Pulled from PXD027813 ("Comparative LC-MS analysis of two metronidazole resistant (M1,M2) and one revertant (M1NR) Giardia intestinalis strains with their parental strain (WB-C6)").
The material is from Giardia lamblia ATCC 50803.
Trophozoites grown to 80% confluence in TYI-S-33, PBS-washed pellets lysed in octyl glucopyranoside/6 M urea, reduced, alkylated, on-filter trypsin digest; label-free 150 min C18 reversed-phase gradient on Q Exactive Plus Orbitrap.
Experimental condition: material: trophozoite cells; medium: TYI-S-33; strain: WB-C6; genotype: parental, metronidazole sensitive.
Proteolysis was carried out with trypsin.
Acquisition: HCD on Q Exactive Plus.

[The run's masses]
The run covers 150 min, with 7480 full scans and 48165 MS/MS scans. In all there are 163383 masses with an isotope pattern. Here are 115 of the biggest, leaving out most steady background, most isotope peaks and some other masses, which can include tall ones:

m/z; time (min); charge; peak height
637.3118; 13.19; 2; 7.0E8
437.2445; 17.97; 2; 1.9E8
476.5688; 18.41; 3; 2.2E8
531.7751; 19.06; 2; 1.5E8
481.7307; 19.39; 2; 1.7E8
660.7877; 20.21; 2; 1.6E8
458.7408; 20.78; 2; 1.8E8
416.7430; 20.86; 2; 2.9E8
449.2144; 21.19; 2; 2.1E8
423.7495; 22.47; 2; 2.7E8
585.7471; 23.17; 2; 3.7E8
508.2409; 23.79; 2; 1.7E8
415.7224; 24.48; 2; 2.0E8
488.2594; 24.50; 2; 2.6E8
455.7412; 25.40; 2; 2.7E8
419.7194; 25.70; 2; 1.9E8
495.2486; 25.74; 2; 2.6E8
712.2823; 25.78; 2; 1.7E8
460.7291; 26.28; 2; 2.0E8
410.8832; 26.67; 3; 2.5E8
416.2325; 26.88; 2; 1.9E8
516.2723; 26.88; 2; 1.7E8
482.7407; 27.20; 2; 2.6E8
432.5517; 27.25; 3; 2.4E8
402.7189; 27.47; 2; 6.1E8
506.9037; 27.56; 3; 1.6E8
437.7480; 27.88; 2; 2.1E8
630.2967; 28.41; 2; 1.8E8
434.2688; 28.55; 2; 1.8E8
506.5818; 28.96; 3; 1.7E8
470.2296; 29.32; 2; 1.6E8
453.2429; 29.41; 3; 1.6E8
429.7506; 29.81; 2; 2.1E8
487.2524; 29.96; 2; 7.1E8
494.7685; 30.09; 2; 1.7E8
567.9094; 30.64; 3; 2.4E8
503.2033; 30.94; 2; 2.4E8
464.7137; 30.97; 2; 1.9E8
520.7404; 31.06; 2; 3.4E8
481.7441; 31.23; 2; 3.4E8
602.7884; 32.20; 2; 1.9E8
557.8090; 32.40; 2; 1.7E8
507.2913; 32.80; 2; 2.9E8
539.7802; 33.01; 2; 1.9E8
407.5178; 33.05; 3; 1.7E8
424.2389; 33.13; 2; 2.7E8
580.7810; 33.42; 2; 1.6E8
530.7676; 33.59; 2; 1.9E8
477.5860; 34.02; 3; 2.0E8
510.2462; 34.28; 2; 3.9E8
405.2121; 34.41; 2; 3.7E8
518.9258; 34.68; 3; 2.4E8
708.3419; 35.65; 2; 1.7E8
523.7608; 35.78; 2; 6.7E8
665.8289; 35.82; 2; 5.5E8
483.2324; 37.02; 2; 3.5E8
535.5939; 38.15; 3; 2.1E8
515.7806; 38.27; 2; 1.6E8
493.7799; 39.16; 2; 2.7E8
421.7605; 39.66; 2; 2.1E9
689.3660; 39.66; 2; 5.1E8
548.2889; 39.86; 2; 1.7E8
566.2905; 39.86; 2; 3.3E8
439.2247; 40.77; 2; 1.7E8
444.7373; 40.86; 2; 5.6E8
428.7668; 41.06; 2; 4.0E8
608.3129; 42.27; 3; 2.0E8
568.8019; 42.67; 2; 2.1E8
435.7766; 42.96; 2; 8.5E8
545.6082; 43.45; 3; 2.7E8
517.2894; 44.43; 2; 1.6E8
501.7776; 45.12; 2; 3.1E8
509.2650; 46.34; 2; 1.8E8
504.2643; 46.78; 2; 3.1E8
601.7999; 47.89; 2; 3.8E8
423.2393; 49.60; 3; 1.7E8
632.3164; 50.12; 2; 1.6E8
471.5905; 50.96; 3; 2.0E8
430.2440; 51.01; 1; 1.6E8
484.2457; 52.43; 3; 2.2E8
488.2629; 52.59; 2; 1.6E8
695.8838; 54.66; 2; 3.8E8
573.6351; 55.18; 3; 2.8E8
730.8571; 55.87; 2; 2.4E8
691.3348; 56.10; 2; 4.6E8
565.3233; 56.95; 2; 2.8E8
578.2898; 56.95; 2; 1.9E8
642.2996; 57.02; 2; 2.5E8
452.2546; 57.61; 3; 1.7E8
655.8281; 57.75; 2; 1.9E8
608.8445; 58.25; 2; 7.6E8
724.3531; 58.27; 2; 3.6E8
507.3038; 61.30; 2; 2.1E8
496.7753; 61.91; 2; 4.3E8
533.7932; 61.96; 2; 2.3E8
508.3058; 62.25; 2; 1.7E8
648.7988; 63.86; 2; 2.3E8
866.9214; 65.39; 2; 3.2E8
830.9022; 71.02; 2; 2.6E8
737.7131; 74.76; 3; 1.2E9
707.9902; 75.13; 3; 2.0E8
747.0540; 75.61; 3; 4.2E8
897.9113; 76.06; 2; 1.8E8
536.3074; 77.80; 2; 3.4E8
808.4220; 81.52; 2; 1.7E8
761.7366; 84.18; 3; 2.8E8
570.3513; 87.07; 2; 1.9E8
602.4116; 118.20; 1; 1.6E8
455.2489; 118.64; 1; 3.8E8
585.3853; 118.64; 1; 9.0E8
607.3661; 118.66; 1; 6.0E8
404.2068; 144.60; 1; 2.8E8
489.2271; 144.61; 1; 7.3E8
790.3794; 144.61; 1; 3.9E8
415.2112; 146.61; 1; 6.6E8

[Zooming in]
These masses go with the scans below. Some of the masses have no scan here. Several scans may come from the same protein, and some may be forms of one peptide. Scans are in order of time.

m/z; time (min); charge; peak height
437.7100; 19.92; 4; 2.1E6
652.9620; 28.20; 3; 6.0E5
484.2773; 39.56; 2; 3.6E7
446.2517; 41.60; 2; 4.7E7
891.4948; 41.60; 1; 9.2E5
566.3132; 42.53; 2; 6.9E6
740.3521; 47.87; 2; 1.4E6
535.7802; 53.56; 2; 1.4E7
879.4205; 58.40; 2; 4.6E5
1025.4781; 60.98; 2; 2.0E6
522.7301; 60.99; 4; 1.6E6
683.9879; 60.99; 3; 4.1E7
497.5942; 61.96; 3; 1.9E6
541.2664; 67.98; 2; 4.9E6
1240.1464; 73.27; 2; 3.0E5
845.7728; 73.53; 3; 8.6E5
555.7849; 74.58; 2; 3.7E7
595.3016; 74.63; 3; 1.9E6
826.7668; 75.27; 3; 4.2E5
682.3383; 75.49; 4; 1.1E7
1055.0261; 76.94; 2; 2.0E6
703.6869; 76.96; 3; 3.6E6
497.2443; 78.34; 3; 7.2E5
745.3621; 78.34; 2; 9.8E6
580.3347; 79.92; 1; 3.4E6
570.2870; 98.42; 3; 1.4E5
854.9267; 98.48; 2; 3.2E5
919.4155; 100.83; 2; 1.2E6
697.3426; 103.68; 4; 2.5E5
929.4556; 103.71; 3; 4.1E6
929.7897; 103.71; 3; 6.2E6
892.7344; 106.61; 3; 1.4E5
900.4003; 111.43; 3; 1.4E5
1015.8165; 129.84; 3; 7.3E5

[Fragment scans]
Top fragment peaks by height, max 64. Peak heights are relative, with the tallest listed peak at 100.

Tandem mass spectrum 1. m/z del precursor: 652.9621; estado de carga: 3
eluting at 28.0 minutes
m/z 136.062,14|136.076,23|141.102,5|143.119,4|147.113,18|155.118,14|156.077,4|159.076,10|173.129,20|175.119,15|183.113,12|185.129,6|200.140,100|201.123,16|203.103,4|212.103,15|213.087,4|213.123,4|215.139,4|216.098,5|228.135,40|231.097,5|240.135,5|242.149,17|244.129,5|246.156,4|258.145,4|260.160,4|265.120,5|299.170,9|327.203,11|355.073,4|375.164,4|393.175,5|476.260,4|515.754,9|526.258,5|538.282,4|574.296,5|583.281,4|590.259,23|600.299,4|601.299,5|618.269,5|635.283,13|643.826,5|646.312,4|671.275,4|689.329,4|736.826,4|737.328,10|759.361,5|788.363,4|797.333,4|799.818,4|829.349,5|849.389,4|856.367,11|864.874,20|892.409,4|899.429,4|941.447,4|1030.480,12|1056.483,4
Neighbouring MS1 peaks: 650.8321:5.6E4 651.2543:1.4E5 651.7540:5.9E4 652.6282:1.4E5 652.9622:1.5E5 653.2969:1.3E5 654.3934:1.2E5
Fragment annotation: y2 +QL 260.160, y4 +EH 526.258, y13 2+ 736.826, y15 2+ +GQ 829.349, y16 2+ +A 864.874, b2 +NI 228.135, b3 +A 299.170, y2-H2O 242.149, y16-NH3 2+ 856.367, a2 200.140, y13 2+ isotope 737.328
Best hit: NIAGQSDNTDNGKDEHQL as its M+1 isotope (prob. 80%)
From: RNA helicase (GL50803_0014451, E2RTV9), if the peptide is right

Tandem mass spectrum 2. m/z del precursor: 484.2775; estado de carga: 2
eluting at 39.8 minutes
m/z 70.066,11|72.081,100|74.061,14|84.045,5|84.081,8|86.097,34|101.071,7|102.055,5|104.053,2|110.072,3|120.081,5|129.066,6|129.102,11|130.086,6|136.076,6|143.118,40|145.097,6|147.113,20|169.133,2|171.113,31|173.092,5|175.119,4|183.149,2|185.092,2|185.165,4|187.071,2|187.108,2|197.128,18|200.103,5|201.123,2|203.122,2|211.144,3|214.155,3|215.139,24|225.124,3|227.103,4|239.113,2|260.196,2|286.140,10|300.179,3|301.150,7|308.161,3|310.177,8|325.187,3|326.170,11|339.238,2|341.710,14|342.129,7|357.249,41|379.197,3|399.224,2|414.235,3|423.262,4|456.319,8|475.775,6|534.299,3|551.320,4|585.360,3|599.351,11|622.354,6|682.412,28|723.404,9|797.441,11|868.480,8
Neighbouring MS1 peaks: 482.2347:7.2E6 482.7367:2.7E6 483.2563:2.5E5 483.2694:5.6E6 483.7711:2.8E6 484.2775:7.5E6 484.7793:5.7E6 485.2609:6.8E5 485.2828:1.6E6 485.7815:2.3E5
Fragment annotation: y1 +K 147.113, y2 +L 260.196, y3 +P 357.249, y4 +V 456.319, y5 +E 585.360, y6 +P 682.412, y6 2+ 341.710, y7 +D 797.441, y7 2+ 399.224, y8 +A 868.480, b2 +VA 171.113, b3 +D 286.140, y1-H2O 129.102, y1-NH3 130.086, y3-H2O 339.238, a2 143.118, internal VP-CO 169.133, internal PL-CO 183.149, internal AD 187.071, internal VP 197.128, internal PL 211.144, internal PE 227.103, internal PEV-H2O 308.161, internal PEV 326.170, internal DPE 342.129, immonium P 70.066, immonium V 72.081, immonium E-H2O 84.045, immonium K-NH3 84.081, immonium L/I 86.097, immonium E 102.055
Best hit: VADPEVPLK (prob. 99%)
From: phosphopyruvate hydratase (GL50803_0011118, E2RTS6)

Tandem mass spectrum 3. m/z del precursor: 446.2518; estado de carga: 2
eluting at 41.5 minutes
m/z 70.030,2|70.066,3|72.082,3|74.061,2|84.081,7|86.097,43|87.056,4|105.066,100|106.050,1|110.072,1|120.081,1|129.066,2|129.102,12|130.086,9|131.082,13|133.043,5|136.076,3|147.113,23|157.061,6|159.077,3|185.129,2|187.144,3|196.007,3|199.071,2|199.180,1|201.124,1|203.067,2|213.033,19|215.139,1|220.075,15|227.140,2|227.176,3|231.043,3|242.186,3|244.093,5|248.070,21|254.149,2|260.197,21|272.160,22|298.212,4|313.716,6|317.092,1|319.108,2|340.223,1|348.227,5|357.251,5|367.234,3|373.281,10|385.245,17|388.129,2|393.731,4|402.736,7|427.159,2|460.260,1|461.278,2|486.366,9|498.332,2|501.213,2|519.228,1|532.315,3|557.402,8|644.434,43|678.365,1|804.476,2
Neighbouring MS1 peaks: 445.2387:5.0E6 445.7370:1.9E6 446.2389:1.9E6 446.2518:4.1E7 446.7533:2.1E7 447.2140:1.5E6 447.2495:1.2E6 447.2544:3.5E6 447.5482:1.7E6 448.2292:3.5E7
Fragment annotation: y1 +K 147.113, y2 +L 260.197, y3 +L 373.281, y4 +L 486.366, y5 +A 557.402, y6 +S 644.434, y7 2+ +C(+57.02) 402.736, b2 +SC(+57.02) 248.070, b5 +SAL 519.228, y1-H2O 129.102, y1-NH3 130.086, y2-H2O 242.186, y6-H2O 2+ 313.716, y7-H2O 2+ 393.731, b3-H2O 317.092, b4-H2O 388.129, b5-H2O 501.213, a2 220.075, internal SA-CO 131.082, internal SA 159.077, internal AL 185.129, internal LL-CO 199.180, internal LL 227.176, internal SAL-H2O 254.149, internal SAL 272.160, internal ALL 298.212, internal C(+57.02)SA 319.108, internal SALL 385.245, immonium K-NH3 84.081, immonium L/I 86.097, immonium C(cam) 133.043
Best hit: SC(+57.02)SALLLK (prob. 99%)
From: phosphopyruvate hydratase (GL50803_0011118, E2RTS6)

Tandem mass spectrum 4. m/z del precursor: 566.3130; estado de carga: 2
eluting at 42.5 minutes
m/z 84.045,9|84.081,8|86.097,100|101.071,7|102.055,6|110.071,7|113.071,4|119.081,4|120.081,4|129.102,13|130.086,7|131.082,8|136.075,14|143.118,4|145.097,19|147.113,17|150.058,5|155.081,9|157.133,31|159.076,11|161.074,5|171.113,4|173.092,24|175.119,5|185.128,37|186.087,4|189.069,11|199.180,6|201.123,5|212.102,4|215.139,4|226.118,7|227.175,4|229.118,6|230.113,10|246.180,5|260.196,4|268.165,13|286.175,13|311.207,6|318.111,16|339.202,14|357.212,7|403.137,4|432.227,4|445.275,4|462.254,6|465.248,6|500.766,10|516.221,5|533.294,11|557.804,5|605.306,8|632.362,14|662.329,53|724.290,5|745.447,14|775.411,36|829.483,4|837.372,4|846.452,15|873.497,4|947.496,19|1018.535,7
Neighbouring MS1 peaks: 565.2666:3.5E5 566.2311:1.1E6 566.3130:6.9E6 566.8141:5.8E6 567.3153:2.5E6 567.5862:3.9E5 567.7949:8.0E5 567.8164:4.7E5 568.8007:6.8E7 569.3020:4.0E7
Fragment annotation: y1 +K 147.113, y2 +I 260.196, y4 +GQ 445.275, y5 +C(+57.02) 605.306, y6 +G 662.329, y7 +L 775.411, y8 +A 846.452, y9 +T 947.496, y10 +A 1018.535, b2 +LA 185.128, b3 +T 286.175, b4 +A 357.212, y1-H2O 129.102, y1-NH3 130.086, y9-H2O 2+ 465.248, y10-H2O 2+ 500.766, b3-H2O 268.165, b4-H2O 339.202, a2 157.133, precursor-NH3 2+ 557.804, internal LG-CO 143.118, internal AT-CO 145.097, internal AT-H2O 155.081, internal LG 171.113, internal AT 173.092, internal GQ 186.087, internal GC(+57.02)GQ 403.137, immonium Q-NH3 84.045, immonium K-NH3 84.081, immonium L/I 86.097, immonium Q 101.071
Best hit: LATALGC(+57.02)GQIK (prob. 99%)
From: phosphopyruvate hydratase (GL50803_0011118, E2RTS6)

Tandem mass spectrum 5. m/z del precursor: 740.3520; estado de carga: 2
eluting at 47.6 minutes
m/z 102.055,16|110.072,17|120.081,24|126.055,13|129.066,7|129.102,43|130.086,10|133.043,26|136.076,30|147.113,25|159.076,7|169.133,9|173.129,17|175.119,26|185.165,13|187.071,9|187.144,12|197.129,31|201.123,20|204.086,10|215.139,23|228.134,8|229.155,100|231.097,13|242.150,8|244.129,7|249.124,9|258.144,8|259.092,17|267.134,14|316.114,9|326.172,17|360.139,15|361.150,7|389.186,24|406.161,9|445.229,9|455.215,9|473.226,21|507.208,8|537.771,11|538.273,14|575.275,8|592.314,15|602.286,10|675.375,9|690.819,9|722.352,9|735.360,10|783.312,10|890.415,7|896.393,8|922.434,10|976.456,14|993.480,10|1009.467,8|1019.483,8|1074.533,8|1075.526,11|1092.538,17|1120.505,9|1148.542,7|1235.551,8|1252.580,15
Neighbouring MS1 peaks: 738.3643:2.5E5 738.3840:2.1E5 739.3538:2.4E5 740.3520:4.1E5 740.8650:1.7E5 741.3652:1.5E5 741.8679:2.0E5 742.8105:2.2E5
Fragment annotation: y1 +R 175.119, y7 890.415, y8 +E 1019.483, y9 +T 1120.505, y11 2+ +PY 690.819, b2 +VP 197.129, a2 169.133, immonium E 102.055, immonium Y 136.076
Best hit: VPYTEITDEQER (prob. 90%)
From: RNA helicase (GL50803_0014451, E2RTV9)

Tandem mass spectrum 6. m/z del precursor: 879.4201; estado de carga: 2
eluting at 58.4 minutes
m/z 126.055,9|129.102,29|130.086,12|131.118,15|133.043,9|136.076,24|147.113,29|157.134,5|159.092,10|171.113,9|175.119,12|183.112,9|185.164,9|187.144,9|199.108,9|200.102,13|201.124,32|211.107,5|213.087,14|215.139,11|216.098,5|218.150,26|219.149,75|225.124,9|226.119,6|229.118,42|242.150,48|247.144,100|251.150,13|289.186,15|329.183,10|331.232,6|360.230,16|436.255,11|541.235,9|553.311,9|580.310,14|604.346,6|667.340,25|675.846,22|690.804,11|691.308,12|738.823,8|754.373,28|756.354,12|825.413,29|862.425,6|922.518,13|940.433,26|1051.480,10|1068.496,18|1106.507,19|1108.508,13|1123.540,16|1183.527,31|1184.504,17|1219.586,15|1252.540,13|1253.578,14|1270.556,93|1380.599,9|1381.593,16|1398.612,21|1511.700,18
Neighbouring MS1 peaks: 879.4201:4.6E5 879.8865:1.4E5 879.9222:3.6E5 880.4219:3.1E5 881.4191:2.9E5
Fragment annotation: y1 +K 147.113, y2 +A 218.150, y3 +A 289.186, y4 +F 436.255, y6 +GS 580.310, y7 +S 667.340, y8 +S 754.373, y9 +A 825.413, y10 +D 940.433, y11 +Q 1068.496, y12 +D 1183.527, y13 +S 1270.556, y14 +Q 1398.612, y15 +L 1511.700, y15 2+ 756.354, b2 +FV 247.144, b3 +L 360.230, y1-H2O 129.102, y1-NH3 130.086, y2-NH3 201.124, y11-NH3 1051.480, y13-H2O 1252.540, y14-H2O 1380.599, y14-NH3 1381.593, y14-H2O 2+ 690.804, a2 219.149, internal QS 216.098, internal LQ 242.150, internal LQS 329.183, y14-H2O 2+ isotope 691.308
Best hit: FVLQSDQDASSGSFAAK (prob. 99%)
From: RNA helicase (GL50803_0014451, E2RTV9)

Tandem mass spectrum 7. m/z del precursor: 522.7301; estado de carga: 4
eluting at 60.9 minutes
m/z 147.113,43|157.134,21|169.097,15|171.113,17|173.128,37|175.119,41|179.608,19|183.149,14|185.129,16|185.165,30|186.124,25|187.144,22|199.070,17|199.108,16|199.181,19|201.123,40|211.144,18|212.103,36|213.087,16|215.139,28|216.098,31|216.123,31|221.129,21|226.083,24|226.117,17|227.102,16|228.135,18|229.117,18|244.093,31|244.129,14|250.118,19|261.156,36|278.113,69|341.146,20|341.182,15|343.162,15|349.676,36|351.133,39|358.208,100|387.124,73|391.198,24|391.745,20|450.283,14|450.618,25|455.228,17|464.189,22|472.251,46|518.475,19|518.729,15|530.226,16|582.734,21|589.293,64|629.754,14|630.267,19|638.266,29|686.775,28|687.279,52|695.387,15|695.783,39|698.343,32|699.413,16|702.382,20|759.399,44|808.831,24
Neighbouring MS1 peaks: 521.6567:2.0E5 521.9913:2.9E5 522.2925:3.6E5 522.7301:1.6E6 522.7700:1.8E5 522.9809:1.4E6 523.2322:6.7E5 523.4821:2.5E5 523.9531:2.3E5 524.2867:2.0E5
Fragment annotation: y1 +K 147.113, y2 +N 261.156, y3 +P 358.208, y3 2+ 179.608, y4 +N 472.251, y6 +PE 698.343, y6 2+ 349.676, b2 +NE 244.093, b10 2+ 638.266, b11 2+ +D 695.783, b13 2+ +PE 808.831, y2-NH3 244.129, y3-NH3 341.182, y4-NH3 455.228, b2-H2O 226.083, b10-NH3 2+ 629.754, b11-H2O 2+ 686.775, a2 216.098, precursor-NH3 4+ 518.475, internal PEN 341.146, internal ENV 343.162, internal FKD 391.198, precursor-NH3 4+ isotope 518.729
Best hit: NENVYDLNFKDPENPNK with a calcium ion in place of two protons (+37.947 Da) (unlocalised) (prob. 40%)
From: phosphopyruvate hydratase (GL50803_0011118, E2RTS6), if the peptide is right

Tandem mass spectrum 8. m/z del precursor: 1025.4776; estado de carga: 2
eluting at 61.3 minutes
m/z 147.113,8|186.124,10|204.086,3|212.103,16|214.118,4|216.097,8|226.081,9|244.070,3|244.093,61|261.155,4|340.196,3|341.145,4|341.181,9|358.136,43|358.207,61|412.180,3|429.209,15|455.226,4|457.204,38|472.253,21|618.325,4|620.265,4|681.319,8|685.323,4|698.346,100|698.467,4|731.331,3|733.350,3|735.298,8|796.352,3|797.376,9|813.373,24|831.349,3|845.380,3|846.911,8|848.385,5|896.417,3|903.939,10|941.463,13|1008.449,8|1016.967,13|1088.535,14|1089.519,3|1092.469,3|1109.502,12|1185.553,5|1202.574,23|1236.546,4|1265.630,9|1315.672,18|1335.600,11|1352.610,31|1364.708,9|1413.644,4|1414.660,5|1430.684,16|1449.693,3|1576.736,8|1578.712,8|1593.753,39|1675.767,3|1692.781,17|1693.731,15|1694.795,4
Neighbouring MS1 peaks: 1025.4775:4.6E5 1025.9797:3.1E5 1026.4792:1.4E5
Fragment annotation: y1 +K 147.113, y2 +N 261.155, y3 +P 358.207, y4 +N 472.253, y6 +PE 698.346, y7 +D 813.373, y8 +K 941.463, y9 +F 1088.535, y10 +N 1202.574, y11 +L 1315.672, y12 +D 1430.684, y13 +Y 1593.753, y13 2+ 797.376, y14 2+ +V 846.911, y15 2+ +N 903.939, b2 +NE 244.093, b3 +N 358.136, b4 +V 457.204, b5 +Y 620.265, b6 +D 735.298, b7 +L 848.385, b9 +NF 1109.502, b11 +KD 1352.610, b12 +P 1449.693, b13 +E 1578.712, b14 +N 1692.781, y3-H2O 340.196, y3-NH3 341.181, y4-NH3 455.226, y6-NH3 681.319, y7-NH3 796.352, y10-NH3 1185.553, y12-NH3 1413.644, y13-NH3 1576.736, y14-NH3 1675.767, b2-H2O 226.081, b7-NH3 831.349, b9-NH3 1092.469, b11-NH3 1335.600, a2 216.097, a4 429.209, precursor-NH3 2+ 1016.967, internal NV-CO 186.124, internal NP 212.103, internal NV 214.118, internal PEN 341.145, y12-NH3 isotope 1414.660
Best hit: NENVYDLNFKDPENPNK (prob. 99%)
From: phosphopyruvate hydratase (GL50803_0011118, E2RTS6)

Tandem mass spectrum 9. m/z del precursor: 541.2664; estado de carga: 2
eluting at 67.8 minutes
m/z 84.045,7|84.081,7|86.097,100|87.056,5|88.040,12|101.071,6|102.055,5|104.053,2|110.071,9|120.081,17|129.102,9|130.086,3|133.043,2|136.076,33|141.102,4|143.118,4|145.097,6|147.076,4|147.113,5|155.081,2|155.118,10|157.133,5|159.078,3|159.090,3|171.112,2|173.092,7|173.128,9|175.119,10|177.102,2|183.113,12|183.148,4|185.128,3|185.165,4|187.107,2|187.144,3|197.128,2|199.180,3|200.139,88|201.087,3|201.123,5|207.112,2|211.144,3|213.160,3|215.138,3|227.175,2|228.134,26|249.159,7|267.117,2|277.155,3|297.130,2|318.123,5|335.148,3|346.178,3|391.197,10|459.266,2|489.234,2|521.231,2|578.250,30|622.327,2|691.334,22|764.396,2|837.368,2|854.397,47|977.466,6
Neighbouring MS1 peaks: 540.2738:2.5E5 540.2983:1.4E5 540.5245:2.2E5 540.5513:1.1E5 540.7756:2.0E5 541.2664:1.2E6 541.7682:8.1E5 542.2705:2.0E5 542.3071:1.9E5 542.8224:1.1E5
Fragment annotation: y1 +R 175.119, y2 +C(+57.02) 335.148, y3 +W 521.231, y4 +G 578.250, y5 +L 691.334, y6 +Y 854.397, b2 +NI 228.134, b3 +Y 391.197, y2-NH3 318.123, y6-NH3 837.368, a1 87.056, a2 200.139, internal LG-CO 143.118, internal LG 171.112, internal IY-CO 249.159, internal IY 277.155, immonium L/I 86.097, immonium C(cam) 133.043, immonium Y 136.076, immonium W 159.090
Best hit: NIYLGWC(+57.02)R (prob. 99%)
From: phosphopyruvate hydratase (GL50803_0011118, E2RTS6)

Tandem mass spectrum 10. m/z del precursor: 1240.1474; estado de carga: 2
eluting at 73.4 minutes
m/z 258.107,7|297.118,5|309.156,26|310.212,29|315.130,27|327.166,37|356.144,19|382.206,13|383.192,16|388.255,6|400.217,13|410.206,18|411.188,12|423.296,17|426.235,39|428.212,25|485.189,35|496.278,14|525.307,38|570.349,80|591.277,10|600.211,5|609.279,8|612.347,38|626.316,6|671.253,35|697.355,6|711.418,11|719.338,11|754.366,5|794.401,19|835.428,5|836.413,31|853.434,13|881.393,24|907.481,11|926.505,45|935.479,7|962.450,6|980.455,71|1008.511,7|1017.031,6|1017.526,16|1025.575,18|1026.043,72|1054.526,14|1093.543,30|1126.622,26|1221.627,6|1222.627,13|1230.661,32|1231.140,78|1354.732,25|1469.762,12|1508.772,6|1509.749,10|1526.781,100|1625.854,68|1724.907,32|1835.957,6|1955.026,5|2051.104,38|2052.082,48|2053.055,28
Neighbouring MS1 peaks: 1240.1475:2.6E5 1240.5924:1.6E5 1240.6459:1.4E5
Fragment annotation: y3 +IQK 388.255, y4 +H 525.307, y5 +S 612.347, y6 +V 711.418, y8 +SQ 926.505, y9 +V 1025.575, y10 +T 1126.622, y12 +DL 1354.732, y13 +D 1469.762, y14 +G 1526.781, y15 +V 1625.854, y16 +V 1724.907, y19 2+ +PTQ 1026.043, b2 +QE 258.107, b3 +G 315.130, b4 +L 428.212, b6 +PT 626.316, b7 +Q 754.366, b8 +V 853.434, y14-H2O 1508.772, y14-NH3 1509.749, y17-NH3 1835.957, y19-H2O 2+ 1017.031, y19-NH3 2+ 1017.526, b3-H2O 297.118, b4-H2O 410.206, b4-NH3 411.188, b6-NH3 609.279, b8-H2O 835.428, b8-NH3 836.413, b9-NH3 935.479, b21-H2O 2+ 1093.543, a4 400.217, precursor-NH3 2+ 1231.140, internal PTQ-H2O 309.156, internal PTQ 327.166, internal PTQV 426.235
Best hit: QEGLPTQVVGDDLTVSQVSHIQK as its M+1 isotope (prob. 99%)
From: phosphopyruvate hydratase (GL50803_0011118, E2RTS6)

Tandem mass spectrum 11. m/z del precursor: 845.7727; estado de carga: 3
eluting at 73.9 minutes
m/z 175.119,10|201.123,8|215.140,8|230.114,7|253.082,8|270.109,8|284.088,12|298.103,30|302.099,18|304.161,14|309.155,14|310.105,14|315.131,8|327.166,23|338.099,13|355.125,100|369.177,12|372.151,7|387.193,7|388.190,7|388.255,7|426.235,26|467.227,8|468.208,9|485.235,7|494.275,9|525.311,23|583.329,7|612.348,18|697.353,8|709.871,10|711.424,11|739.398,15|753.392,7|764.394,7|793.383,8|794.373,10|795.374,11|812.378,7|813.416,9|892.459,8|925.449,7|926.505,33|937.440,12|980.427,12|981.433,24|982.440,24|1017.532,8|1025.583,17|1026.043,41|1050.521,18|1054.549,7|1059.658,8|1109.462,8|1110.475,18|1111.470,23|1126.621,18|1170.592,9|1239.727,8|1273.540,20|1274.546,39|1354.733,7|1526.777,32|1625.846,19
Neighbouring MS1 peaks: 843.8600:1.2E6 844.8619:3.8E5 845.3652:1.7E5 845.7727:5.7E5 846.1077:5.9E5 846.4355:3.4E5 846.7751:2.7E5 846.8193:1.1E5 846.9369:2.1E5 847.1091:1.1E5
Fragment annotation: y3 +IQK 388.255, y4 +H 525.311, y5 +S 612.348, y6 +V 711.424, y8 +SQ 926.505, y9 +V 1025.583, y10 +T 1126.621, y12 +DL 1354.733, y14 +GD 1526.777, y15 +V 1625.846, y15 2+ 813.416, y19 2+ 1026.043, b2 +QE(+57.02) 315.131, b3 +G 372.151, b4 +L 485.235, y19-NH3 2+ 1017.532, b2-NH3 298.103, b3-NH3 355.125, b4-H2O 467.227, b4-NH3 468.208, b7-H2O 793.383, b7-NH3 794.373, b8-H2O 892.459, internal TV 201.123, internal LT 215.140, internal TQ 230.114, internal PTQ-H2O 309.155, internal PTQ 327.166, internal PTQV 426.235
Best hit: QE(+57.02)GLPTQVVGDDLTVSQVSHIQK (prob. 65%); or (+57.02)-QEGLPTQVVGDDLTVSQVSHIQK (prob. 5%)
The fragments leave the site open.
From: phosphopyruvate hydratase (GL50803_0011118, E2RTS6), if the peptide is right

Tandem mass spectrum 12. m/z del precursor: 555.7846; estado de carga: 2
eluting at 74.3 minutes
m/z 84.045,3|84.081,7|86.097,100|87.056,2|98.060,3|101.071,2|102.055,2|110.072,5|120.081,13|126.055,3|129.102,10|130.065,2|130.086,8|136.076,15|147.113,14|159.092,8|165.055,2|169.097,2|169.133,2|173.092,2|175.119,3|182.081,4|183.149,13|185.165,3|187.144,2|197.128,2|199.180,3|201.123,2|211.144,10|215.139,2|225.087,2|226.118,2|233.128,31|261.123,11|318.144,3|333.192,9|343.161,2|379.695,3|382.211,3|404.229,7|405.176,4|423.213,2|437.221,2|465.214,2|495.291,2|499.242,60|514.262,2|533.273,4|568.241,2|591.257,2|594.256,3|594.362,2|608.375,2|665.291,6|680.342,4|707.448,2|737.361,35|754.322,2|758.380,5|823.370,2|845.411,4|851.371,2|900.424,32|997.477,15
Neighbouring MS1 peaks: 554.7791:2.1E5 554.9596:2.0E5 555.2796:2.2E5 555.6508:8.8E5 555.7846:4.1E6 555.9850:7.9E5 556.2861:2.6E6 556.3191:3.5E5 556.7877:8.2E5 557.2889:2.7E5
Fragment annotation: y1 +K 147.113, y2 +W 333.192, y3 +A 404.229, y4 +E 533.273, y5 +F 680.342, y6 +G 737.361, y7 +Y 900.424, y8 +P 997.477, y8 2+ 499.242, b2 +IP 211.144, y1-H2O 129.102, y1-NH3 130.086, a2 183.149, internal PY-CO 233.128, internal PY 261.123, internal PYG 318.144, internal GFEA 405.176, internal PYGF 465.214, internal PYGFE 594.256, internal PYGFEA 665.291, immonium E-H2O 84.045, immonium K-NH3 84.081, immonium L/I 86.097, immonium E 102.055, immonium F 120.081, immonium Y 136.076, immonium W 159.092
Best hit: IPYGFEAWK (prob. 99%)
From: phosphopyruvate hydratase (GL50803_0011118, E2RTS6)
Further peaks fit a co-eluting peptide: VPQGVILLSPFHETK, charge 3, m/z 555.65; its peaks: b2 197.128, b4 382.211, y4 514.262, b6 594.362, b7 707.448, y6 758.380, y7 845.411

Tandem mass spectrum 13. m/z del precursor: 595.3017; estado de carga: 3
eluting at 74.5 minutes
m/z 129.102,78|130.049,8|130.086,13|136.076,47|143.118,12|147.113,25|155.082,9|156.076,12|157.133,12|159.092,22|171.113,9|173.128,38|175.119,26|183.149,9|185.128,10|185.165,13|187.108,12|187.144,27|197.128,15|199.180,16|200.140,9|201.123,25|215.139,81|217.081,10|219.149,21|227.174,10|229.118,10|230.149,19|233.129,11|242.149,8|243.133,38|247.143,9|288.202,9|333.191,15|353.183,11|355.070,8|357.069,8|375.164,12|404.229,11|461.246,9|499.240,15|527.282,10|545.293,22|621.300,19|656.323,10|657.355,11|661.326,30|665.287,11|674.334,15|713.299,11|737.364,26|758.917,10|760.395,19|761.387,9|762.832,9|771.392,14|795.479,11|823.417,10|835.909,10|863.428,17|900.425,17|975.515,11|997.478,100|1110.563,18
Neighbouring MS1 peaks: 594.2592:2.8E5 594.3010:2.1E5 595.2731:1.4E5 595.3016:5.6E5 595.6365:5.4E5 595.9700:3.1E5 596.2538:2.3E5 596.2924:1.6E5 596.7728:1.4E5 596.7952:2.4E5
Compared with scan 12, the neutral mass is about 673.33 Da heavier. The peaks in common include scan 12's y1, y2, y3, y6, y7, y8 and y8 2+.
Fragment annotation: y1 +K 147.113, y2 +W 333.191, y3 +A 404.229, y6 +GFE 737.364, y7 +Y 900.425, y8 +P 997.478, y8 2+ 499.240, y9 +I 1110.563, y13 2+ 771.392, y14 2+ +E 835.909, b2 +IE 243.133, b6 674.334, y1-H2O 129.102, y1-NH3 130.086, b6-H2O 656.323, a2 215.139, internal TK 230.149, immonium Y 136.076, immonium W 159.092
Best hit: IEDSTKIPYGFEAWK (prob. 99%)
From: phosphopyruvate hydratase (GL50803_0011118, E2RTS6)

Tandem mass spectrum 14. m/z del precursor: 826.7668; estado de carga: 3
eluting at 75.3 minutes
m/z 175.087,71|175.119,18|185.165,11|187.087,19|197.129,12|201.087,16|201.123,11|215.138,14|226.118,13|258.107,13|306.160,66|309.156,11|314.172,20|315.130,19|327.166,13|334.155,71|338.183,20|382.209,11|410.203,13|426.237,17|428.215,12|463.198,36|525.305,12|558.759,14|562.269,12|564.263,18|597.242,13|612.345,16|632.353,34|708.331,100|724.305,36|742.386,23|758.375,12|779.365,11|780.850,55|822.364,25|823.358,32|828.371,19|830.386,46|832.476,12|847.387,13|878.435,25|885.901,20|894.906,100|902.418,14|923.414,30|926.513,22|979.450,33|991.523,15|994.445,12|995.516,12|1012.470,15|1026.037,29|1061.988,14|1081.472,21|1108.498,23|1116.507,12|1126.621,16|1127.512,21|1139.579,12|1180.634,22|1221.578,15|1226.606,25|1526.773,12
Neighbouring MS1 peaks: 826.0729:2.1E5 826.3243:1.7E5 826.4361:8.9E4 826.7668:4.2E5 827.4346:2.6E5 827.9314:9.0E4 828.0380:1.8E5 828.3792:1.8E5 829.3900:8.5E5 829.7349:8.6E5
Fragment annotation: y4 525.305, y5 +S 612.345, y8 +SQV 926.513, y10 +TV 1126.621, y14 1526.773, y19 2+ 1026.037, b2 +QE 258.107, b3 +G 315.130, b4 +L 428.215, b4-H2O 410.203, b10-H2O 991.523, b12-H2O 1221.578
Best hit: QEGLPTQVVGDDLTVSQVSHIQK (prob. 90%)
From: phosphopyruvate hydratase (GL50803_0011118, E2RTS6)

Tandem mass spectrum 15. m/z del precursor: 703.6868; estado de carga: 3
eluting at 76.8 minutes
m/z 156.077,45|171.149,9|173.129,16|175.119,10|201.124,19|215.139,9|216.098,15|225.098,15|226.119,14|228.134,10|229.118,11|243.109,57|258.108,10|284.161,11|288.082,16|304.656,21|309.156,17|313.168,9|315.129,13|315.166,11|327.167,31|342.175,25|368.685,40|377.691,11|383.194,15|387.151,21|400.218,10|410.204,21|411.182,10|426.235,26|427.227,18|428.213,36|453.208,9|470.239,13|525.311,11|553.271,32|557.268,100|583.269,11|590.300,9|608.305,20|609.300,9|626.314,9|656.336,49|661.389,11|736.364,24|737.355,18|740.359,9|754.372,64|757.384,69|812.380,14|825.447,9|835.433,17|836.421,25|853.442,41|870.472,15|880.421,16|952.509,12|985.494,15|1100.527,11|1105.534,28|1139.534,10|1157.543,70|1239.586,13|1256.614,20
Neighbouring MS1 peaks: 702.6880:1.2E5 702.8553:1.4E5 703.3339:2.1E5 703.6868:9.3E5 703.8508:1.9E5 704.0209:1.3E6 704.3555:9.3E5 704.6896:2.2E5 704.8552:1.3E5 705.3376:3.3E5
Relative to scan 14, the neutral mass is about 369.24 Da lighter. Recurring here: scan 14's b2, b3 and b4. Shifted by that mass: that scan's y5 to 243.109 (y2 here), y8 to 557.268 (y5 here), y10 to 757.384 (y7 here), y14 to 1157.543 (y11 here).
Fragment annotation: y1 +H 156.077, y2 +S 243.109, y3 +V 342.175, y4 +Q 470.239, y5 +S 557.268, y6 +V 656.336, y7 +T 757.384, y8 +L 870.472, y9 +D 985.494, y10 +D 1100.527, y11 +G 1157.543, y12 +V 1256.614, b2 +QE 258.108, b3 +G 315.129, b4 +L 428.213, b6 +PT 626.314, b7 +Q 754.372, b8 +V 853.442, b9 +V 952.509, b12 +GDD 1239.586, y2-H2O 225.098, y4-NH3 453.208, y7-NH3 740.359, y8-NH3 2+ 427.227, y11-H2O 1139.534, b4-H2O 410.204, b6-H2O 608.305, b7-H2O 736.364, b8-H2O 835.433, b8-NH3 836.421, a4 400.218, a8 825.447, internal TV-CO 173.129, internal TV 201.124, internal LT 215.139, internal SQ 216.098, internal QV 228.134, internal DL 229.118, internal GDD 288.082, internal PTQ-H2O 309.156, internal VSQ 315.166, internal PTQ 327.167, internal VGDD 387.151, internal PTQV 426.235
Best hit: QEGLPTQVVGDDLTVSQVSH (prob. 99%)
From: phosphopyruvate hydratase (GL50803_0011118, E2RTS6)

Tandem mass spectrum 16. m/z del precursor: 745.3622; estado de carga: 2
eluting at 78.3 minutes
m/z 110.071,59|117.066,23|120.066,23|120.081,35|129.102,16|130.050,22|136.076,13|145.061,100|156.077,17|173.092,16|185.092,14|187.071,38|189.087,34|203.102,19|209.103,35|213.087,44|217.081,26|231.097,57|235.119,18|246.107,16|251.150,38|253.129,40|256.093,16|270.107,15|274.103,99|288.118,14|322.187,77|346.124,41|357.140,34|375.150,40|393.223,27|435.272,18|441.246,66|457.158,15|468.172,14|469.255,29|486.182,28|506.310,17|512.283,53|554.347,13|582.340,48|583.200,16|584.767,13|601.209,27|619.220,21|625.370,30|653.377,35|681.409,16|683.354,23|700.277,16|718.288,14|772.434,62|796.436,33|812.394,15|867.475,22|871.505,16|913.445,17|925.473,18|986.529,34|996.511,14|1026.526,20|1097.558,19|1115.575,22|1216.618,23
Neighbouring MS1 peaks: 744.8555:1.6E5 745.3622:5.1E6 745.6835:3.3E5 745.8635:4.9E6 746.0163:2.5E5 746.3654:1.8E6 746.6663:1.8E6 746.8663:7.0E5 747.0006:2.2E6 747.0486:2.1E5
Fragment annotation: y1 +T 120.066, y4 +HLA 441.246, y5 +A 512.283, y6 +I 625.370, y7 +F 772.434, y8 +V 871.505, y9 +D 986.529, y10 +E 1115.575, y11 +T 1216.618, b2 +SG 145.061, b3 +E 274.103, b4 +T 375.150, b6 +ED 619.220, b7 +V 718.288, y2-H2O 173.092, y10-H2O 1097.558, b3-H2O 256.093, b4-H2O 357.140, b5-H2O 486.182, b6-H2O 601.209, b7-H2O 700.277, b11-H2O 2+ 584.767, a2 117.066, a3 246.107, internal GE 187.071, internal ET-CO 203.102, internal AH 209.103, internal ET-H2O 213.087, internal ET 231.097, internal HL 251.150, internal GET-H2O 270.107, internal GET 288.118, internal IAH 322.187, internal TED 346.124, internal AHLA 393.223, internal IAHL 435.272, internal FIAH 469.255, immonium H 110.071, immonium F 120.081
Best hit: SGETEDVFIAHLAT (prob. 99%)
From: phosphopyruvate hydratase (GL50803_0011118, E2RTS6)

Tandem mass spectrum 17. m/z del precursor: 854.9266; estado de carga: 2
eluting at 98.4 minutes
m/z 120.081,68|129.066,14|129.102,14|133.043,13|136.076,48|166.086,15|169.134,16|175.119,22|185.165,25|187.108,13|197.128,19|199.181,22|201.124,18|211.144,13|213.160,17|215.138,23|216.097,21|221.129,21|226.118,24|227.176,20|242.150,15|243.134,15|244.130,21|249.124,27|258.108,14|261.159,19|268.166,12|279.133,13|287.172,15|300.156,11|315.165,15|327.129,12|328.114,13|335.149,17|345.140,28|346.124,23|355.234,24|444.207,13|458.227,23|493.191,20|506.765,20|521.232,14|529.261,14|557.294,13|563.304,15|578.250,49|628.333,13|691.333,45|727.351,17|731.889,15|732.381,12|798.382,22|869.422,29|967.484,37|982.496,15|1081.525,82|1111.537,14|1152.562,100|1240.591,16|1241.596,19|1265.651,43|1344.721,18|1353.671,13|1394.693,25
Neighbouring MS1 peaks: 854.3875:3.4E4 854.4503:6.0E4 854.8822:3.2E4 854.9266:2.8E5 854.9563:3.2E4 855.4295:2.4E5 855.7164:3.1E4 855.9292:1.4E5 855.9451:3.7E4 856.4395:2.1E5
Relative to scan 9, the neutral mass is about 627.32 Da heavier. Recurring here: scan 9's y1, y2, y3, y4 and y5.
Fragment annotation: y1 +R 175.119, y2 +C(+57.02) 335.149, y3 +W 521.232, y4 +G 578.250, y5 +L 691.333, y7 +IY 967.484, y8 +N 1081.525, y9 +A 1152.562, y10 +L 1265.651, y11 +E 1394.693, b2 +VS 187.108, b3 +G 244.130, b4 +A 315.165, b5 +E 444.207, b6 +L 557.294, b7 +A 628.333, b3-H2O 226.118, a4 287.172, internal GA 129.066, internal EL-CO 215.138, internal SGA 216.097, internal EL 243.134, internal GAE 258.108, internal SGAE 345.140, immonium C(cam) 133.043, immonium Y 136.076
Best hit: VSGAELANIYLGWC(+57.02)R (prob. 99%)
From: phosphopyruvate hydratase (GL50803_0011118, E2RTS6)

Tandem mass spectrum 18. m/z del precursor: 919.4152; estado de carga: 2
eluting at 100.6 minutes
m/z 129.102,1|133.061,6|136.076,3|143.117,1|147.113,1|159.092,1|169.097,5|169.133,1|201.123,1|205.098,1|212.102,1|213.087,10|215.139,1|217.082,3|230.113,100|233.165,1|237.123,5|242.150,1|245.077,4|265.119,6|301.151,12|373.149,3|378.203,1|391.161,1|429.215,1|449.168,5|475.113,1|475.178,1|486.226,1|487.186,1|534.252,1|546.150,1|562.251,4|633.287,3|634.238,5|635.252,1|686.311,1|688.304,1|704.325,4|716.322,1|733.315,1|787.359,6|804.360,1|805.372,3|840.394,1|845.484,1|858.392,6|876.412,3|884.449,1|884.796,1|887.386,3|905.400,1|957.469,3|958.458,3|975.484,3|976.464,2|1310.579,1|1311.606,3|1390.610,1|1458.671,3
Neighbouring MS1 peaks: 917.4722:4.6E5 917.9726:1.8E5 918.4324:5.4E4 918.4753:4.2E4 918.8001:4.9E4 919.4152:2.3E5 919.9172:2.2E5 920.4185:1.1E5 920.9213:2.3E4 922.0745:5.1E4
Fragment annotation: y1 +N 133.061, y2 +P 230.113, y3 +A 301.151, b2 +DE 245.077, b4 +FG 449.168, b5 +L 562.251, b6 +A 633.287, b7 +A 704.325, b8 +T 805.372, b9 +A 876.412, b10 +V 975.484, b15 1390.610, y2-H2O 212.102, y2-NH3 213.087, b7-H2O 686.311, b8-H2O 787.359, b9-H2O 858.392, b10-H2O 957.469, a2 217.082, internal AP 169.097, internal FG 205.098, internal GLA 242.150, internal EGGF 391.161
Best hit: DEFGLAATAVGDEGGFAPN (prob. 99%)
From: phosphopyruvate hydratase (GL50803_0011118, E2RTS6)

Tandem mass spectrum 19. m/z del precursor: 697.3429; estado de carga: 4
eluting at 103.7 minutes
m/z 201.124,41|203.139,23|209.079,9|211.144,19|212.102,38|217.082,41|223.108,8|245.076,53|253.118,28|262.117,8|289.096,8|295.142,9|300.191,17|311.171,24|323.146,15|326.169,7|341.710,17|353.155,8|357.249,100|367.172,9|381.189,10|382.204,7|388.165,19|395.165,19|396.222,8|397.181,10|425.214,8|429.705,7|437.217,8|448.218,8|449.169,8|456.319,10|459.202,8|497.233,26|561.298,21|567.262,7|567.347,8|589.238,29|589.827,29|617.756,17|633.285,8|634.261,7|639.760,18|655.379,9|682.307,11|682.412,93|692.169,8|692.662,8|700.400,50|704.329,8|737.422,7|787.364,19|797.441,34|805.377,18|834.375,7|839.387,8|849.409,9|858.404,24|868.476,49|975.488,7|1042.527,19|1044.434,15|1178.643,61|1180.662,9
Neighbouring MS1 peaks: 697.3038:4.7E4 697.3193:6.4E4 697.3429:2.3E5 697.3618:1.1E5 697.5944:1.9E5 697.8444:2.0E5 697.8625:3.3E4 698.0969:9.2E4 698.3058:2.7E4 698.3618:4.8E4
Relative to scan 18, the neutral mass is about 948.53 Da heavier. Shared peaks include scan 18's b2, b4, b6, b7, b8 and b10. Moved by the same mass: scan 18's y2 to 1178.643 (y11 here).
Fragment annotation: y3 +PLK 357.249, y4 +V 456.319, y6 +PE 682.412, y6 2+ 341.710, y7 +D 797.441, y8 +A 868.476, y11 +PNV 1178.643, y11 2+ 589.827, b2 +DE 245.076, b4 +FG 449.169, b6 +LA 633.285, b7 +A 704.329, b8 +T 805.377, b10 +AV 975.488, y5-H2O 567.347, b8-H2O 787.364, b9-H2O 858.404, a2 217.082, internal PL 211.144, internal PN 212.102, internal GGF 262.117, internal PNV 311.171, internal PEV 326.169, internal PNVAD 497.233
Best hit: DEFGLAATAVGDEGGFAPNVADPEVPLK (prob. 90%)
From: phosphopyruvate hydratase (GL50803_0011118, E2RTS6)

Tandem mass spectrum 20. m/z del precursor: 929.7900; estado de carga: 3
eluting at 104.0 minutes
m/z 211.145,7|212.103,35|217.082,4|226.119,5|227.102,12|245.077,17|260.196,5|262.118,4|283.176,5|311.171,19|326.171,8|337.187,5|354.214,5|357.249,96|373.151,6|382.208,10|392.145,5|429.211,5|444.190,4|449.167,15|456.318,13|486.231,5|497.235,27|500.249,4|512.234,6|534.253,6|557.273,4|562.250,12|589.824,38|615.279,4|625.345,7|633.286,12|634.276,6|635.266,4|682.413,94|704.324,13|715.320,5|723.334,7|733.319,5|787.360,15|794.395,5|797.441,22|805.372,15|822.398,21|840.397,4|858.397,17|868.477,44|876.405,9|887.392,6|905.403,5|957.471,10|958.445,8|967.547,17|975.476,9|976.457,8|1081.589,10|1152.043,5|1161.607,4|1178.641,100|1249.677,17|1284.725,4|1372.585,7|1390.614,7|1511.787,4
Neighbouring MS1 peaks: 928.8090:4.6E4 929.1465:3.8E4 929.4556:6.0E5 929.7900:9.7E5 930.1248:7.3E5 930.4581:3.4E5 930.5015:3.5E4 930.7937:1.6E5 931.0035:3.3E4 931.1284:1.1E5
Fragment annotation: y2 +LK 260.196, y3 +P 357.249, y4 +V 456.318, y6 +PE 682.413, y7 +D 797.441, y8 +A 868.477, y9 +V 967.547, y10 +N 1081.589, y11 +P 1178.641, y11 2+ 589.824, y12 +A 1249.677, y12 2+ 625.345, b2 +DE 245.077, b3 +F 392.145, b4 +G 449.167, b5 +L 562.250, b6 +A 633.286, b7 +A 704.324, b8 +T 805.372, b9 +A 876.405, b10 +V 975.476, b15 1390.614, y11-NH3 1161.607, b6-H2O 615.279, b8-H2O 787.360, b9-H2O 858.397, b10-H2O 957.471, a2 217.082, a5 534.253, internal PL 211.145, internal PN 212.103, internal PE 227.102, internal GGF 262.118, internal PNV 311.171, internal PEV 326.171, internal APNV 382.208, internal PNVAD 497.235
Best hit: DEFGLAATAVGDEGGFAPNVADPEVPLK as its M+1 isotope (prob. 99%)
From: phosphopyruvate hydratase (GL50803_0011118, E2RTS6)

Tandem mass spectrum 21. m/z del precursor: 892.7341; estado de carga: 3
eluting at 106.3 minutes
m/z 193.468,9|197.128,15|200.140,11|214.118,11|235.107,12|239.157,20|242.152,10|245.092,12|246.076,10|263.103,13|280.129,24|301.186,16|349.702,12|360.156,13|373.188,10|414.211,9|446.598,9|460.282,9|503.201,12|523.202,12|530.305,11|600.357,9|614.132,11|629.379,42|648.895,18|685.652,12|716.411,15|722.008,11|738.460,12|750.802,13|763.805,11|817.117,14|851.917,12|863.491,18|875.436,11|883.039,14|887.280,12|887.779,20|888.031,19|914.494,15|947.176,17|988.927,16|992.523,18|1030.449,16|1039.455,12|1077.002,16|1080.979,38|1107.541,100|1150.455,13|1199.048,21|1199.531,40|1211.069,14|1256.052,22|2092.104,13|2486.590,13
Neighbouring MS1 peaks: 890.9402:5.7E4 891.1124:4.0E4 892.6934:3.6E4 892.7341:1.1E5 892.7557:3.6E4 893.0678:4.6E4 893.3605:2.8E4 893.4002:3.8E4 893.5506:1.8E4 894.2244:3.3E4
Fragment annotation: y2 +NF 280.129, b4 530.305, b5 +V 629.379, b6 +S 716.411, b7 +F 863.491, b8 +E 992.523, b9 +D 1107.541, b16 2+ 988.927, b17 2+ +T 1039.455, b20 2+ +TFA 1199.048, b21 2+ +N 1256.052, y2-NH3 263.103, b6-H2O 2+ 349.702, b17-H2O 2+ 1030.449, b18-H2O 2+ 1080.979, internal SF 235.107, internal DPF 360.156
Best hit: RYPIVSFEDPFDEEDHTTFANF (prob. 90%)
From: phosphopyruvate hydratase (GL50803_0011118, E2RTS6)

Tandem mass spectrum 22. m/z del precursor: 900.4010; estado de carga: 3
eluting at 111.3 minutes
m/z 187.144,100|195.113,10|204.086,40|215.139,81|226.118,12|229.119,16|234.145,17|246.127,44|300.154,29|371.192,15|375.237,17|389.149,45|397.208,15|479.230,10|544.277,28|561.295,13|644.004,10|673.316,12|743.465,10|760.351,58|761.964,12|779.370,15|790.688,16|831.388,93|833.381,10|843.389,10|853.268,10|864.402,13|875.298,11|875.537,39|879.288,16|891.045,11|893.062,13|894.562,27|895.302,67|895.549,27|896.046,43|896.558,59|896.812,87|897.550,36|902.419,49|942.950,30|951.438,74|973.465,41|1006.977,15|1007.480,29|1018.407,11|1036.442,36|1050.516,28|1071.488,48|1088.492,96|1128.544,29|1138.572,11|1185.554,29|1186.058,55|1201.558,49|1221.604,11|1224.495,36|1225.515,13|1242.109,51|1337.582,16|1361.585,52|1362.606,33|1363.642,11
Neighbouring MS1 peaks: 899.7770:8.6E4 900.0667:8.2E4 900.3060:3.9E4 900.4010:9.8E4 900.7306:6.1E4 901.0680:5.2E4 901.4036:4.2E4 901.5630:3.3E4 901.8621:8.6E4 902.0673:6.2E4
Fragment annotation: y2 +SK 234.145, y3 +Y 397.208, y4 +F 544.277, y5 +E 673.316, y6 +S 760.351, y7 +A 831.388, y8 +A 902.419, y9 +A 973.465, y10 +D 1088.492, y11 +I 1201.558, y12 +C(+57.02) 1361.585, b3 +AID 300.154, b4 +A 371.192, b10 1036.442, b12 +MG 1224.495, b13 +I 1337.582, internal C(+57.02)ID 389.149
Best hit: AIDAC(+57.02)GYN(+0.98)GLMGIC(+57.02)IDAAASEFYSK as its M+1 isotope (prob. 90%)
From: phosphopyruvate hydratase (GL50803_0011118, E2RTS6)

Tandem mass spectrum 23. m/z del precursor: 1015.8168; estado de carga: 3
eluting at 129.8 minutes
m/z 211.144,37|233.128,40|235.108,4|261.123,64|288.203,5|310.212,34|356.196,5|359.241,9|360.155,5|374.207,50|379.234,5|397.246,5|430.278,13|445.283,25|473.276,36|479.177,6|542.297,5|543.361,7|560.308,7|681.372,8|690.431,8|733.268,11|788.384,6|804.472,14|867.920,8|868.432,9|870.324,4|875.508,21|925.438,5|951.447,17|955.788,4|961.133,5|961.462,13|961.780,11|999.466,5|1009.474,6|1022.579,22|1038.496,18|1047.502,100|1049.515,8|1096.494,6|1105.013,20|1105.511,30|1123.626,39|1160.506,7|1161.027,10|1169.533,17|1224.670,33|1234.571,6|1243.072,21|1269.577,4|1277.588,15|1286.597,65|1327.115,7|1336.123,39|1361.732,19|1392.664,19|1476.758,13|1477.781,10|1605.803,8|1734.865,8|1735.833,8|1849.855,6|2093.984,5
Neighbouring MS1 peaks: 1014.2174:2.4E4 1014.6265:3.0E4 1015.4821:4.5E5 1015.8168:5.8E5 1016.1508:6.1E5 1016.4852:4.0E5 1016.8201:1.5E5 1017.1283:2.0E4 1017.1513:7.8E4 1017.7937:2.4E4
Fragment annotation: y2 +LR 288.203, y3 +A 359.241, y4 +A 430.278, y5 +L 543.361, y6 +F 690.431, y7 +N 804.472, y8 +A 875.508, y9 +F 1022.579, y10 +T 1123.626, y11 +T 1224.670, y12 +H 1361.732, y12 2+ 681.372, y13 +D 1476.758, y14 +E 1605.803, y15 2+ +E 867.920, y16 2+ +D 925.438, y18 +PF 2093.984, y18 2+ 1047.502, y19 2+ +D 1105.013, y20 2+ +E 1169.533, y21 2+ +F 1243.072, y22 2+ +S 1286.597, y23 2+ +V 1336.123, y24 2+ +I 1392.664, y25 3+ +P 961.133, b2 +YP 261.123, b3 +I 374.207, b4 +V 473.276, b5 +S 560.308, b8 +FED 951.447, y18-H2O 2+ 1038.496, y19-NH3 2+ 1096.494, y20-NH3 2+ 1161.027, y22-H2O 2+ 1277.588, y23-H2O 2+ 1327.115, b3-H2O 356.196, b5-H2O 542.297, a2 233.128, a4 445.283, precursor-H2O 3+ 1009.474, internal PI 211.144, internal SF 235.108, internal PIV 310.212, internal DPF 360.155, internal PIVS 397.246, internal SFED 479.177, internal PFDEED 733.268, y25 3+ isotope 961.462, y19 2+ isotope 1105.511
Best hit: YPIVSFEDPFDEEDHTTFANFLAALR as its M+1 isotope (prob. 99%)
From: phosphopyruvate hydratase (GL50803_0011118, E2RTS6)

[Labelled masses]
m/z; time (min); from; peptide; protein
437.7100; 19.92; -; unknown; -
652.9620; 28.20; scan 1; NIAGQSDNTDNGKDEHQL as its M+1 isotope (uncertain); RNA helicase (E2RTV9), if the peptide is right
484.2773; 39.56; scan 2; VADPEVPLK; phosphopyruvate hydratase (E2RTS6)
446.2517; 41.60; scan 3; SC(+57.02)SALLLK; phosphopyruvate hydratase (E2RTS6)
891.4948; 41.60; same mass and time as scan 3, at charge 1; SC(+57.02)SALLLK; phosphopyruvate hydratase (E2RTS6)
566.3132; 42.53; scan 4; LATALGC(+57.02)GQIK; phosphopyruvate hydratase (E2RTS6)
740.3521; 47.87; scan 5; VPYTEITDEQER; RNA helicase (E2RTV9)
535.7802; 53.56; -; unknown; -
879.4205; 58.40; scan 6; FVLQSDQDASSGSFAAK; RNA helicase (E2RTV9)
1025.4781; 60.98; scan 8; NENVYDLNFKDPENPNK; phosphopyruvate hydratase (E2RTS6)
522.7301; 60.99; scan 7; NENVYDLNFKDPENPNK + a calcium ion in place of two protons (+37.947 Da) (site open) (only a guess); phosphopyruvate hydratase (E2RTS6), if the peptide is right
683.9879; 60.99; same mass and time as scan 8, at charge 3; NENVYDLNFKDPENPNK; phosphopyruvate hydratase (E2RTS6)
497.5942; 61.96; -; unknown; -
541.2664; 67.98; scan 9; NIYLGWC(+57.02)R; phosphopyruvate hydratase (E2RTS6)
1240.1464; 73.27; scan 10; QEGLPTQVVGDDLTVSQVSHIQK as its M+1 isotope; phosphopyruvate hydratase (E2RTS6)
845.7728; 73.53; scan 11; QE(+57.02)GLPTQVVGDDLTVSQVSHIQK (uncertain); phosphopyruvate hydratase (E2RTS6), if the peptide is right
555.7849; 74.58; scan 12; IPYGFEAWK; phosphopyruvate hydratase (E2RTS6)
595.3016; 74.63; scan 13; IEDSTKIPYGFEAWK; phosphopyruvate hydratase (E2RTS6)
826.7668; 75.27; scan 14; QEGLPTQVVGDDLTVSQVSHIQK; phosphopyruvate hydratase (E2RTS6)
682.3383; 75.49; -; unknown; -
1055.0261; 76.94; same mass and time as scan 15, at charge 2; QEGLPTQVVGDDLTVSQVSH; phosphopyruvate hydratase (E2RTS6)
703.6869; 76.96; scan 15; QEGLPTQVVGDDLTVSQVSH; phosphopyruvate hydratase (E2RTS6)
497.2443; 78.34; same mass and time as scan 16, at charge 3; SGETEDVFIAHLAT; phosphopyruvate hydratase (E2RTS6)
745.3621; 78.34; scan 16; SGETEDVFIAHLAT; phosphopyruvate hydratase (E2RTS6)
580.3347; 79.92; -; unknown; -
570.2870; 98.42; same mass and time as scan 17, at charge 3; VSGAELANIYLGWC(+57.02)R; phosphopyruvate hydratase (E2RTS6)
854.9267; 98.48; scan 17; VSGAELANIYLGWC(+57.02)R; phosphopyruvate hydratase (E2RTS6)
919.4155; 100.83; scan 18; DEFGLAATAVGDEGGFAPN; phosphopyruvate hydratase (E2RTS6)
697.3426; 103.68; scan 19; DEFGLAATAVGDEGGFAPNVADPEVPLK; phosphopyruvate hydratase (E2RTS6)
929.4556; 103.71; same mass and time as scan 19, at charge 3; DEFGLAATAVGDEGGFAPNVADPEVPLK; phosphopyruvate hydratase (E2RTS6)
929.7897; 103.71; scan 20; DEFGLAATAVGDEGGFAPNVADPEVPLK as its M+1 isotope; phosphopyruvate hydratase (E2RTS6)
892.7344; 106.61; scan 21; RYPIVSFEDPFDEEDHTTFANF; phosphopyruvate hydratase (E2RTS6)
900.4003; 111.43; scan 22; AIDAC(+57.02)GYN(+0.98)GLMGIC(+57.02)IDAAASEFYSK as its M+1 isotope; phosphopyruvate hydratase (E2RTS6)
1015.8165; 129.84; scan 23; YPIVSFEDPFDEEDHTTFANFLAALR as its M+1 isotope; phosphopyruvate hydratase (E2RTS6)

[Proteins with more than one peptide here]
- Scans 2, 3, 4, 8, 9, 10, 12, 13, 14, 15, 16, 17, 18, 19, 20, 21, 22 and 23: 16 peptides of phosphopyruvate hydratase (GL50803_0011118, E2RTS6). These scans cover residues 210-237, 242-348, 354-361, 391-412 and 431-445 of its 445 residues. Scans 7 and 11 may belong here too.
- Scans 5 and 6: 2 peptides of RNA helicase (GL50803_0014451, E2RTV9). These scans cover residues 48-59 and 89-105 of its 554 residues. Scan 1 may belong here too.